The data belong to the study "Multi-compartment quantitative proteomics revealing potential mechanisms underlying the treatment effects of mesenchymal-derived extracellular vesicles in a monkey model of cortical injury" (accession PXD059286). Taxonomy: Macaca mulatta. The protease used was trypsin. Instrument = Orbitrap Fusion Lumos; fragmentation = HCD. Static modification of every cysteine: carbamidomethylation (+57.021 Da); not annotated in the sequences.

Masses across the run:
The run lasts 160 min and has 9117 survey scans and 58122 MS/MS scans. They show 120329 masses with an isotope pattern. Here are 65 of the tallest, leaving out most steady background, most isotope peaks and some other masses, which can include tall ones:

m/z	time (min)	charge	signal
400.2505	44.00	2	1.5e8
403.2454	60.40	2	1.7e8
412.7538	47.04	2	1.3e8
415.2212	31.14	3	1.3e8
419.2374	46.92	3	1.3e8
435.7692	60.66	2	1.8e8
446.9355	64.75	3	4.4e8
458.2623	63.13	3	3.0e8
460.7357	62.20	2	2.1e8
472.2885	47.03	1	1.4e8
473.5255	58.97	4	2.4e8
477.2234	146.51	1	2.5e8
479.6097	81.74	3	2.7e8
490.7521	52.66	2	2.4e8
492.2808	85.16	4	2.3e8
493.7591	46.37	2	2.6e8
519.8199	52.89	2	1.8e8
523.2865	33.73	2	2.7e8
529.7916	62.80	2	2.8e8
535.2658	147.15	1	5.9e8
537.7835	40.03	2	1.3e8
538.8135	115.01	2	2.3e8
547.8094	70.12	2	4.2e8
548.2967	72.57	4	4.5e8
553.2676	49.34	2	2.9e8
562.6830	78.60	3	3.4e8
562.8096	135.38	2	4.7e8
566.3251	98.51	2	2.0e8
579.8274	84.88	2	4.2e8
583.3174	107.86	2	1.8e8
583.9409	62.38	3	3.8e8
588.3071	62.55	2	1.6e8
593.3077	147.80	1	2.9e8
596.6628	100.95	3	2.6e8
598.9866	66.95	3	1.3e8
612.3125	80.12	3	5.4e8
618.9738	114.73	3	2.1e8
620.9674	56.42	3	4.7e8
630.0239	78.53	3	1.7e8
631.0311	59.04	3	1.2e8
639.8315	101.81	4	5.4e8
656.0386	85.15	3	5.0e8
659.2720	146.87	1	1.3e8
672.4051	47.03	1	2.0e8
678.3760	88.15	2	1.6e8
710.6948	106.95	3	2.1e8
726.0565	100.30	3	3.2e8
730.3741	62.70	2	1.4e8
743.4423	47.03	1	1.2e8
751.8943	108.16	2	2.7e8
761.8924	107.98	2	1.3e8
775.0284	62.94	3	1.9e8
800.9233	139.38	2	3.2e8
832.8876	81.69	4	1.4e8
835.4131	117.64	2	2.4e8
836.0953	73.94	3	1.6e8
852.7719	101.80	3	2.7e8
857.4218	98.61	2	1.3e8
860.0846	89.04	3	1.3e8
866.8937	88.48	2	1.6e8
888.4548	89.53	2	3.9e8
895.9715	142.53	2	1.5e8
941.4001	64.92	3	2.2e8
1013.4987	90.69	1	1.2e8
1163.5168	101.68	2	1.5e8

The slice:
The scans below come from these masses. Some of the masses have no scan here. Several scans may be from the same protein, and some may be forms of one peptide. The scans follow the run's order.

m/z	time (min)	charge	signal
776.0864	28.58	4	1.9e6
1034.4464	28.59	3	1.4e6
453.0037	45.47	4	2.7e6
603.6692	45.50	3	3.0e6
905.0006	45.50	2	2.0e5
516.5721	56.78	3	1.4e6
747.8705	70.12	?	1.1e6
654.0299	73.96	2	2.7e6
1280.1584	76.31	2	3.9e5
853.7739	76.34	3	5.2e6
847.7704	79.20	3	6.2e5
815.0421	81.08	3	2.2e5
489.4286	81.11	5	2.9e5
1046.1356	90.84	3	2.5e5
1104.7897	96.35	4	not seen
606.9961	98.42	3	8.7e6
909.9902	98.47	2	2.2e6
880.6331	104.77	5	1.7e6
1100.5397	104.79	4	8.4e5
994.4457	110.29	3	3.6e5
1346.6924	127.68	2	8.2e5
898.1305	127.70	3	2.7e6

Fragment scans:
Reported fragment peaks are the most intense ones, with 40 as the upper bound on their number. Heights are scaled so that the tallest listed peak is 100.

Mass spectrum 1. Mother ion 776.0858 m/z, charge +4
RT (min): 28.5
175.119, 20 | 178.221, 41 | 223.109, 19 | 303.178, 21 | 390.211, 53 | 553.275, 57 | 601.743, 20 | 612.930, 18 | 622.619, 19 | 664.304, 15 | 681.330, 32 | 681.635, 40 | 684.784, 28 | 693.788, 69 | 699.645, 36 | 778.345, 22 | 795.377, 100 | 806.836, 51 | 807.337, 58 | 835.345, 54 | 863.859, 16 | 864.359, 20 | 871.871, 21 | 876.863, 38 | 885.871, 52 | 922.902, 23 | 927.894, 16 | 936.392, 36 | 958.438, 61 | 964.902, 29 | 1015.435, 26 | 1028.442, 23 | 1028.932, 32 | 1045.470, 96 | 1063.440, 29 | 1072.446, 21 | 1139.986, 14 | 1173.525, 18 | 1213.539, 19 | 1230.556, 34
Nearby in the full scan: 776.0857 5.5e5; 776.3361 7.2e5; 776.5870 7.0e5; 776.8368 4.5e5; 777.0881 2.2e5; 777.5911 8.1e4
What it could be:
- CDNCRRPGGEPSPEGTTGQSYNQYSQR - high
Protein: Fibronectin (FN1, G7N8U7)
Assignments: 175.119 -> y1 | 303.178 -> y2 | 390.211 -> y3 | 553.275 -> y4 | 601.743 -> b10²⁺ | 664.304 -> y5-NH3 | 681.330 -> y5 | 684.784 -> b12-H2O²⁺ | 693.788 -> b12²⁺ | 778.345 -> y6-NH3 | 795.377 -> y6 | 806.836 -> b14²⁺ | 807.337 -> b14²⁺ 13C | 835.345 -> b15²⁺ | 876.863 -> b16-H2O²⁺ | 885.871 -> b16²⁺ | 936.392 -> b17²⁺ | 958.438 -> y7 | 964.902 -> b18²⁺ | 1028.442 -> y8-NH3 | 1028.932 -> b19²⁺ | 1045.470 -> y8 | 1063.440 -> b20-H2O²⁺ | 1072.446 -> b20²⁺ | 1173.525 -> y9 | 1213.539 -> y10-NH3 | 1230.556 -> y10

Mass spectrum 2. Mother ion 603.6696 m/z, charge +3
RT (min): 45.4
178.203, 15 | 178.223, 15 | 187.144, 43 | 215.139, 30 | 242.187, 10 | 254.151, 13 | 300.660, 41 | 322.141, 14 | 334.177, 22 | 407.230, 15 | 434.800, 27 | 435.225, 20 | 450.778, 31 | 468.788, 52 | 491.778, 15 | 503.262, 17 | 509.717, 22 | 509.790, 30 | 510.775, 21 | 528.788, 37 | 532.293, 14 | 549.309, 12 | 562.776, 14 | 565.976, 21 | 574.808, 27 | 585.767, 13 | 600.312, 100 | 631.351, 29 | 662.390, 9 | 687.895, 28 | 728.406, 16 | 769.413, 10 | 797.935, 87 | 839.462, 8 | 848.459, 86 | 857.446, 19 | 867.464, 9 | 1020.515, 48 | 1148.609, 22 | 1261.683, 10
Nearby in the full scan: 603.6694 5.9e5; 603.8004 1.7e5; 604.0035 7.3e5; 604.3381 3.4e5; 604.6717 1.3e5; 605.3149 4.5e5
What it could be:
- ITGYIIKYEKPGSSPR - high
Protein: Fibronectin (FN1, G7N8U7)
Assignments: 187.144 -> a2 | 215.139 -> b2 | 242.187 -> int. IK | 254.151 -> b3-H2O | 300.660 -> y6²⁺ | 322.141 -> int. TGY | 334.177 -> int. GYI | 407.230 -> a4 | 435.225 -> b4 | 503.262 -> y5 | 532.293 -> b9-H2O²⁺ | 565.976 -> y15³⁺ | 574.808 -> y10²⁺ | 600.312 -> y6 | 631.351 -> y11²⁺ | 687.895 -> y12²⁺ | 728.406 -> y7 | 769.413 -> b14²⁺ | 797.935 -> y14²⁺ | 839.462 -> y15-H2O²⁺ | 848.459 -> y15²⁺ | 857.446 -> y8 | 1020.515 -> y9 | 1148.609 -> y10 | 1261.683 -> y11

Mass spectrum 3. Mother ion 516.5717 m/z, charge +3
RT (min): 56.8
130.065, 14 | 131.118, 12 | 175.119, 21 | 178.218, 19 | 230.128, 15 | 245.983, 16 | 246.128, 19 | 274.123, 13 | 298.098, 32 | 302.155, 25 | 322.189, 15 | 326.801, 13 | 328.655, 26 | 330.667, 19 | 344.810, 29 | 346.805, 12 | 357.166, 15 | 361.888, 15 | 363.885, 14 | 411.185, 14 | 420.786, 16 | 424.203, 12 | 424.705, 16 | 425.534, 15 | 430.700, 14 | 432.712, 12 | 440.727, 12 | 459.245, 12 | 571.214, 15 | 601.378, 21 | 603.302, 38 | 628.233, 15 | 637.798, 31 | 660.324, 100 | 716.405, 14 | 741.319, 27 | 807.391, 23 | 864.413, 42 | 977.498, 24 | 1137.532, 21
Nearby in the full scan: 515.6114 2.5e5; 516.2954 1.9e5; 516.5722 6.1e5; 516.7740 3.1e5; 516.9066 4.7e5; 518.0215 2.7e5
What it could be:
- LCHCLGFGSGHFR - high
Protein: Fibronectin (FN1, G7N8U7)
Assignments: 175.119 -> y1 | 230.128 -> y3²⁺ | 246.128 -> a2 | 274.123 -> b2 | 298.098 -> int. CH | 302.155 -> y5²⁺ | 322.189 -> y2 | 330.667 -> y6²⁺ | 411.185 -> b3 | 425.534 -> y11³⁺ | 432.712 -> y8²⁺ | 459.245 -> y3 | 571.214 -> b4 | 603.302 -> y5 | 637.798 -> y11²⁺ | 660.324 -> y6 | 741.319 -> b6 | 807.391 -> y7 | 864.413 -> y8 | 977.498 -> y9 | 1137.532 -> y10

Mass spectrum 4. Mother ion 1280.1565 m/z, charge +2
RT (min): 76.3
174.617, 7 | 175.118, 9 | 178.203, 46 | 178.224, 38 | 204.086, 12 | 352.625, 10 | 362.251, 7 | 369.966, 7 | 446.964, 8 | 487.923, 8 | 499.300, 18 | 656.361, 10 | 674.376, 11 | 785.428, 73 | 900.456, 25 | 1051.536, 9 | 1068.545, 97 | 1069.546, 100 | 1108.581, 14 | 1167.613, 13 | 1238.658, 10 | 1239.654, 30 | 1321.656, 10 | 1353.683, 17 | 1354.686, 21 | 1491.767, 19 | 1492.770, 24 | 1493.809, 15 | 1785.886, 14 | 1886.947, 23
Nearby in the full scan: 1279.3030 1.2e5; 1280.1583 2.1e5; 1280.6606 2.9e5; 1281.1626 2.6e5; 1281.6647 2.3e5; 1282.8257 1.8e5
What it could be:
- TKTETITGFQVDAVPAN[+0.9840]GQTPVQR - fairly high
Protein: Fibronectin (FN1, G7N8U7)
Assignments: 175.118 -> y1 | 499.300 -> y4 | 656.361 -> b6-H2O | 674.376 -> b6 | 785.428 -> y7 | 900.456 -> y8 | 1051.536 -> y10-NH3 | 1068.545 -> y10 | 1069.546 -> y10 13C | 1167.613 -> y11 | 1238.658 -> y12 | 1321.656 -> b12 | 1353.683 -> y13 | 1354.686 -> y13 13C | 1491.767 -> b14 | 1492.770 -> b14 13C

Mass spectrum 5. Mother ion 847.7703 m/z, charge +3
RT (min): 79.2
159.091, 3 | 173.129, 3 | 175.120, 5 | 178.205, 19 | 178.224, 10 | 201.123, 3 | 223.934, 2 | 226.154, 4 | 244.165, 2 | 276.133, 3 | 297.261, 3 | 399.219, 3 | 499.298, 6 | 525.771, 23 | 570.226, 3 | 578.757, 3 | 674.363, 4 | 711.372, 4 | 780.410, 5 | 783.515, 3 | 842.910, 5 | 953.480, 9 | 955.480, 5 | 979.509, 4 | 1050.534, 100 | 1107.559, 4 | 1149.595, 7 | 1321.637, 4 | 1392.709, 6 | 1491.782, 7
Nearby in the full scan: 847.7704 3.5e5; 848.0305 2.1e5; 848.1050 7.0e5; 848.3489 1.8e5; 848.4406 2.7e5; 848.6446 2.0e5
What it could be:
- TKTETITGFQVDAVPANGQ[-17.0265]TPVQR - very low
- TKTETITGFQVDAVPAN[-17.0265]GQTPVQR - very low
Protein: Fibronectin (FN1, G7N8U7), if the peptide is right
Assignments, taking the likeliest candidate: 175.120 -> y1 | 276.133 -> int. FQ | 499.298 -> y4 | 525.771 -> y10²⁺ | 674.363 -> b6 | 711.372 -> y6 | 953.480 -> y9 | 979.509 -> b9 | 1050.534 -> y10 | 1107.559 -> b10 | 1149.595 -> y11 | 1392.709 -> b13 | 1491.782 -> b14

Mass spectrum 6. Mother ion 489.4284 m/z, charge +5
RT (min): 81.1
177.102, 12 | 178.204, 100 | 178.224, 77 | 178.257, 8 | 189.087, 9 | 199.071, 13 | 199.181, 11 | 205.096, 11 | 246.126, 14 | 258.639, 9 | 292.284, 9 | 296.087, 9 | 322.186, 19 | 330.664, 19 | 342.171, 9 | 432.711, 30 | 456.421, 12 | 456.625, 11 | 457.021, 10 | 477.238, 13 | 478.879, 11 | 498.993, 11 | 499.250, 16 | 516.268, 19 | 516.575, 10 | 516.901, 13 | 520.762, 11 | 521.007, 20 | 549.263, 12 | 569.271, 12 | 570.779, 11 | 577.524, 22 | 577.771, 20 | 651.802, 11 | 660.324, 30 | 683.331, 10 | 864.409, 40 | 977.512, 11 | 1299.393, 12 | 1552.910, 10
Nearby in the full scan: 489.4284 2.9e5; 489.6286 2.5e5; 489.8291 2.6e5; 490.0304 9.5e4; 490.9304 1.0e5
Compared with scan 3, the neutral mass is about 895.41 Da heavier. Shared peaks include scan 3's y2, y6, y6²⁺, y8, y8²⁺ and y9.
What it could be:
- M[+15.9949]SESGFKLLCHCLGFGSGHFR - fairly high
Protein: Fibronectin (FN1, G7N8U7)
Assignments: 258.639 -> y4²⁺ | 322.186 -> y2 | 330.664 -> y6²⁺ | 432.711 -> y8²⁺ | 478.879 -> y12³⁺ | 499.250 -> y4-NH3 | 516.268 -> y4 | 516.575 -> y13³⁺ | 569.271 -> y10²⁺ | 660.324 -> y6 | 864.409 -> y8 | 977.512 -> y9

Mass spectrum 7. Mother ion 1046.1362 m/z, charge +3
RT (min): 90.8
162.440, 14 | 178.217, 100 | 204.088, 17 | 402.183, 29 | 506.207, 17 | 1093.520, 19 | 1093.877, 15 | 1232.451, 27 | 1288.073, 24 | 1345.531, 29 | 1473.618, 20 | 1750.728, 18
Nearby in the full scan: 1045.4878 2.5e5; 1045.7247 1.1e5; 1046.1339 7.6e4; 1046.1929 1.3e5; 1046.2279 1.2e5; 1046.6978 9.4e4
What it could be:
- TYHVGEQWQKEYLGAICSCTCFGGQR as its M+1 isotope - low
Protein: Fibronectin (FN1, G7N8U7), if the peptide is right
Assignments: 402.183 -> b3 | 1232.451 -> y10 | 1345.531 -> y11 | 1473.618 -> y13

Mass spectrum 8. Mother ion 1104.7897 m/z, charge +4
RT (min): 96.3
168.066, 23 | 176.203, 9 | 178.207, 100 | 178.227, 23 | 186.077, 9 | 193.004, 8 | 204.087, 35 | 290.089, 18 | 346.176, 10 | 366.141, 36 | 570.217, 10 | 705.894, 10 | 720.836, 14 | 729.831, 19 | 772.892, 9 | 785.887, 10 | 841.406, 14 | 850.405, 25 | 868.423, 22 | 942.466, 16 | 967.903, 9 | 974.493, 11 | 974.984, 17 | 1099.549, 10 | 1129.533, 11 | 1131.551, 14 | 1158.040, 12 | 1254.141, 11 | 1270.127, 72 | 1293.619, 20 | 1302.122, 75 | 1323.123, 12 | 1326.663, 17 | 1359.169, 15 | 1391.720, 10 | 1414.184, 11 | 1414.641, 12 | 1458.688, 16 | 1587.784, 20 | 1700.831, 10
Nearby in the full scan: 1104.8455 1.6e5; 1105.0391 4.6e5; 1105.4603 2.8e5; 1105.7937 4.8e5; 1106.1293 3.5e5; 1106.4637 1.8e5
What it could be:
- TPFITHPGYDTGNGIQLPGTSGQQPTVGQQM[+15.9949]IFEEHGFRR as its M+1 isotope - low
- TPFITHPGYDTGNGIQLP[+15.9949]GTSGQQPTVGQQMIFEEHGFRR as its M+1 isotope - very low
Protein: Fibronectin (FN1, G7N8U7), if the peptide is right
Assignments, taking the likeliest candidate: 346.176 -> b3 | 720.836 -> b14-H2O²⁺ | 729.831 -> b14²⁺ | 841.406 -> b16-H2O²⁺ | 850.405 -> b16²⁺ | 868.423 -> y23³⁺ | 974.493 -> y16²⁺ | 974.984 -> b19-H2O²⁺ | 1129.533 -> b10 | 1270.127 -> y23-CH4SO²⁺ | 1293.619 -> y23-NH3²⁺ | 1302.122 -> y23²⁺ | 1414.184 -> y25-NH3²⁺ | 1458.688 -> b14

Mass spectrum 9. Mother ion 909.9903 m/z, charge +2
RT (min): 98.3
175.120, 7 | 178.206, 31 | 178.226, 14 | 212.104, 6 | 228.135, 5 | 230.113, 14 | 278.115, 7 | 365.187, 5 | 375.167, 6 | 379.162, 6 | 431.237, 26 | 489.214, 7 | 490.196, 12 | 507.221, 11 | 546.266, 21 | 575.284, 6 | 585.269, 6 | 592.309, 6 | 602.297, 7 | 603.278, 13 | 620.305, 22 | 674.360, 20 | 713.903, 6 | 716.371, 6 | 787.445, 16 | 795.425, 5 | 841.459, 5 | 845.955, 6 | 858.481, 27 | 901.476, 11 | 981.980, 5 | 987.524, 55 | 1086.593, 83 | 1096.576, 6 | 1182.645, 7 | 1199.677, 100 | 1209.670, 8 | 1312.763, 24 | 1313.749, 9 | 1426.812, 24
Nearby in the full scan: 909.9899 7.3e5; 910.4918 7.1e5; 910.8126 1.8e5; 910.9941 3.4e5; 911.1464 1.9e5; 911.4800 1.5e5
What it could be:
- GATYNIIVEALKDQQR - high
Protein: Fibronectin (FN1, G7N8U7)
Assignments: 175.120 -> y1 | 212.104 -> b3-H2O | 228.135 -> int. NI | 230.113 -> b3 | 278.115 -> int. YN | 375.167 -> b4-H2O | 379.162 -> int. TYN | 431.237 -> y3 | 489.214 -> b5-H2O | 490.196 -> b5-NH3 | 507.221 -> b5 | 546.266 -> y4 | 592.309 -> a6 | 602.297 -> b6-H2O | 603.278 -> b6-NH3 | 620.305 -> b6 | 674.360 -> y5 | 713.903 -> y12²⁺ | 787.445 -> y6 | 841.459 -> y7-NH3 | 845.955 -> y14²⁺ | 858.481 -> y7 | 901.476 -> p-NH3²⁺ | 987.524 -> y8 | 1086.593 -> y9 | 1182.645 -> y10-NH3 | 1199.677 -> y10 | 1312.763 -> y11 | 1426.812 -> y12

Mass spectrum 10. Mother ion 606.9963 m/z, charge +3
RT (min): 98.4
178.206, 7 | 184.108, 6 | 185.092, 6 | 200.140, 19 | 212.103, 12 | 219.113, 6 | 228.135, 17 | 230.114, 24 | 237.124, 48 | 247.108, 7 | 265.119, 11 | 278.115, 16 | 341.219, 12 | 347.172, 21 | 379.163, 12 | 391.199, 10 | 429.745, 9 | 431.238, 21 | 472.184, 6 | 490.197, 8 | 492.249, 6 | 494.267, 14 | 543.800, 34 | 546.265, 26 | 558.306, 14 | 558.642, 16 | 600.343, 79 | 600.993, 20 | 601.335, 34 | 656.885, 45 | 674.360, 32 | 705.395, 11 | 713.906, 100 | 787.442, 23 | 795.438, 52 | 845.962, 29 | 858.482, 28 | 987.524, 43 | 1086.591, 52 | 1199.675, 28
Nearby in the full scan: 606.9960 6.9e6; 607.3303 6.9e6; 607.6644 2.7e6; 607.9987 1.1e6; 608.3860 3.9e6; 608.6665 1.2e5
Same neutral mass as scan 9, at another charge and at about the same time. Shared peaks include that scan's y5, y6, y7, y8, y9, y10, y12²⁺ and y14²⁺.
What it could be:
- GATYNIIVEALKDQQR - high
Protein: Fibronectin (FN1, G7N8U7)
Assignments: 200.140 -> int. NI-CO | 212.103 -> b3-H2O | 228.135 -> int. NI | 230.114 -> b3 | 265.119 -> y4-NH3²⁺ | 278.115 -> int. YN | 341.219 -> int. NII | 379.163 -> int. TYN | 391.199 -> int. YNI | 429.745 -> y7²⁺ | 431.238 -> y3 | 490.197 -> b5-NH3 | 492.249 -> int. TYNI | 494.267 -> y8²⁺ | 543.800 -> y9²⁺ | 546.265 -> y4 | 600.343 -> y10²⁺ | 600.993 -> p-H2O³⁺ | 656.885 -> y11²⁺ | 674.360 -> y5 | 705.395 -> y12-NH3²⁺ | 713.906 -> y12²⁺ | 787.442 -> y6 | 795.438 -> y13²⁺ | 845.962 -> y14²⁺ | 858.482 -> y7 | 987.524 -> y8 | 1086.591 -> y9 | 1199.675 -> y10

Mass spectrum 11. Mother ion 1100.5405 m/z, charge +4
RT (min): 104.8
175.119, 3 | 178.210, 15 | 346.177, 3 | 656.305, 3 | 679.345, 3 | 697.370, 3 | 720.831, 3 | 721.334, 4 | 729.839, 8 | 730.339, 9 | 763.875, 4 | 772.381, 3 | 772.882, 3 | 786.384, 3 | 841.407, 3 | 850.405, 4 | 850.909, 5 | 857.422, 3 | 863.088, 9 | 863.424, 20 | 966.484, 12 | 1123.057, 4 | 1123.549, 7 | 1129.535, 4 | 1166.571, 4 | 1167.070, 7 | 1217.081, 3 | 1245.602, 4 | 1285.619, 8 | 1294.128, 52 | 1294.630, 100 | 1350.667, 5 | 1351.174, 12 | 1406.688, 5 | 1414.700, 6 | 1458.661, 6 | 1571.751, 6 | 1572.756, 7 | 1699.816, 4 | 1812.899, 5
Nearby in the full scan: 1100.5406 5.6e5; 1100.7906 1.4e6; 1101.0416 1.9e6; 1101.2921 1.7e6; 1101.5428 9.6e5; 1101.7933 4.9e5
What it could be:
- TPFITHPGYDTGNGIQLPGTSGQQPTVGQQMIFEEHGFRR - fairly high
Protein: Fibronectin (FN1, G7N8U7)
Assignments: 175.119 -> y1 | 346.177 -> b3 | 697.370 -> b6 | 720.831 -> b14-H2O²⁺ | 721.334 -> b14-NH3²⁺ | 729.839 -> b14²⁺ | 730.339 -> b14²⁺ 13C | 786.384 -> b15²⁺ | 841.407 -> b16-H2O²⁺ | 850.405 -> b16²⁺ | 850.909 -> b16²⁺ 13C | 863.088 -> y23³⁺ | 863.424 -> y23³⁺ 13C | 966.484 -> y16²⁺ | 1123.057 -> y19²⁺ | 1123.549 -> y19²⁺ 13C | 1129.535 -> b10 | 1166.571 -> y20²⁺ | 1167.070 -> y20²⁺ 13C | 1217.081 -> y21²⁺ | 1245.602 -> y22²⁺ | 1285.619 -> y23-NH3²⁺ | 1294.128 -> y23²⁺ | 1294.630 -> y23²⁺ 13C | 1350.667 -> y24²⁺ | 1351.174 -> y24²⁺ 13C | 1414.700 -> y25²⁺ | 1458.661 -> b14 | 1571.751 -> b15 | 1572.756 -> b15 13C | 1699.816 -> b16 | 1812.899 -> b17

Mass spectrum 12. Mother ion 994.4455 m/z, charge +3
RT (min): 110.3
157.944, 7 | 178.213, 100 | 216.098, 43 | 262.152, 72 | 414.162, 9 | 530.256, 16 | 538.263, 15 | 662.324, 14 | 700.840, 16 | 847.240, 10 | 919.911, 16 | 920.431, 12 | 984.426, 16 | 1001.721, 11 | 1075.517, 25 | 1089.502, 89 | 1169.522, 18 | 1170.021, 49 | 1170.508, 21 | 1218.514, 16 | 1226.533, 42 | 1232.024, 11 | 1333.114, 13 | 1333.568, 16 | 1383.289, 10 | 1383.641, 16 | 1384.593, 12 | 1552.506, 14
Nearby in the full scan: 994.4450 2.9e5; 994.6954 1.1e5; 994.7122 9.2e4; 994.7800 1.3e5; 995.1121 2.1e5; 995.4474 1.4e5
What it could be:
- TNTNVNCPIECFMPLDVQADREDSR - fairly high
Protein: Fibronectin (FN1, G7N8U7)
Assignments: 216.098 -> b2 | 262.152 -> y2 | 414.162 -> b4-NH3 | 530.256 -> b5 | 538.263 -> y9²⁺ | 662.324 -> y5 | 700.840 -> y12²⁺ | 919.911 -> y15²⁺ | 984.426 -> y16²⁺ | 1075.517 -> y9 | 1089.502 -> y18²⁺ | 1169.522 -> y19²⁺ | 1170.021 -> y19²⁺ 13C | 1226.533 -> y20²⁺ | 1333.114 -> y22²⁺ | 1383.641 -> y23²⁺

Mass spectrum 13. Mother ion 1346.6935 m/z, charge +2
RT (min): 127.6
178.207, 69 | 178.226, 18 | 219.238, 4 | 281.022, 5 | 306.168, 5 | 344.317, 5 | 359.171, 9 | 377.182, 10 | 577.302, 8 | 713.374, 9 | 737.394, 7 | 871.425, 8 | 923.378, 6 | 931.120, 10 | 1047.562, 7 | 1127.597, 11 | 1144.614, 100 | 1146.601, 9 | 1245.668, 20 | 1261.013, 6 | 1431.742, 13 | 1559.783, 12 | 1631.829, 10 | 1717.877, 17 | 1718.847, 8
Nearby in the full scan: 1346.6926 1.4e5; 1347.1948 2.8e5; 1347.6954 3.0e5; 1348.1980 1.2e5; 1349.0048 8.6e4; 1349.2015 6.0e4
What it could be:
- FTQVTPTSLSAQWTPPNVQLTGYR - fairly high
Protein: Fibronectin (FN1, G7N8U7)
Assignments: 359.171 -> b3-H2O | 377.182 -> b3 | 577.302 -> b5 | 737.394 -> y6 | 1047.562 -> y9 | 1127.597 -> y10-NH3 | 1144.614 -> y10 | 1245.668 -> y11 | 1431.742 -> y12 | 1559.783 -> y13 | 1717.877 -> y15

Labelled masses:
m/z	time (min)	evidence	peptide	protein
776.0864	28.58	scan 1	CDNCRRPGGEPSPEGTTGQSYNQYSQR	FN1
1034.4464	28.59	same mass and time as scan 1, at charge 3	CDNCRRPGGEPSPEGTTGQSYNQYSQR	FN1
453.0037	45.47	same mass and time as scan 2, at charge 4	ITGYIIKYEKPGSSPR	FN1
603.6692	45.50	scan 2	ITGYIIKYEKPGSSPR	FN1
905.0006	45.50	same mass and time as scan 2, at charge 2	ITGYIIKYEKPGSSPR	FN1
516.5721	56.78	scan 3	LCHCLGFGSGHFR	FN1
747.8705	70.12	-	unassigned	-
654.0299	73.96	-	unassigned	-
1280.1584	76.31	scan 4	TKTETITGFQVDAVPAN[+0.9840]GQTPVQR	FN1
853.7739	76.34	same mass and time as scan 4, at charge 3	TKTETITGFQVDAVPAN[+0.9840]GQTPVQR	FN1
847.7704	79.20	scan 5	TKTETITGFQVDAVPANGQ[-17.0265]TPVQR (only a guess)	FN1, if the peptide is right
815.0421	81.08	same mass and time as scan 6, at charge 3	M[+15.9949]SESGFKLLCHCLGFGSGHFR	FN1
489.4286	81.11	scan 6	M[+15.9949]SESGFKLLCHCLGFGSGHFR	FN1
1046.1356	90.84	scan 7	TYHVGEQWQKEYLGAICSCTCFGGQR as its M+1 isotope (uncertain)	FN1, if the peptide is right
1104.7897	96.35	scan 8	TPFITHPGYDTGNGIQLPGTSGQQPTVGQQM[+15.9949]IFEEHGFRR as its M+1 isotope (only a guess)	FN1, if the peptide is right
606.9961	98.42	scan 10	GATYNIIVEALKDQQR	FN1
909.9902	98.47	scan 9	GATYNIIVEALKDQQR	FN1
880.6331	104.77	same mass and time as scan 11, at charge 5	TPFITHPGYDTGNGIQLPGTSGQQPTVGQQMIFEEHGFRR	FN1
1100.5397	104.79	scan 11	TPFITHPGYDTGNGIQLPGTSGQQPTVGQQMIFEEHGFRR	FN1
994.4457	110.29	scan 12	TNTNVNCPIECFMPLDVQADREDSR	FN1
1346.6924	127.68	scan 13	FTQVTPTSLSAQWTPPNVQLTGYR	FN1
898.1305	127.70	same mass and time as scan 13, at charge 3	FTQVTPTSLSAQWTPPNVQLTGYR	FN1

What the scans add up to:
- Scans 1, 2, 3, 4, 6, 9, 10, 11, 12 and 13: 9 peptides of Fibronectin (FN1, G7N8U7). These scans cover residues 1821-1844, 1927-1950, 2021-2036, 2111-2150, 2256-2271, 2315-2335, 2421-2447 and 2452-2476 of its 2477 residues. Scans 5, 7 and 8 may belong here too.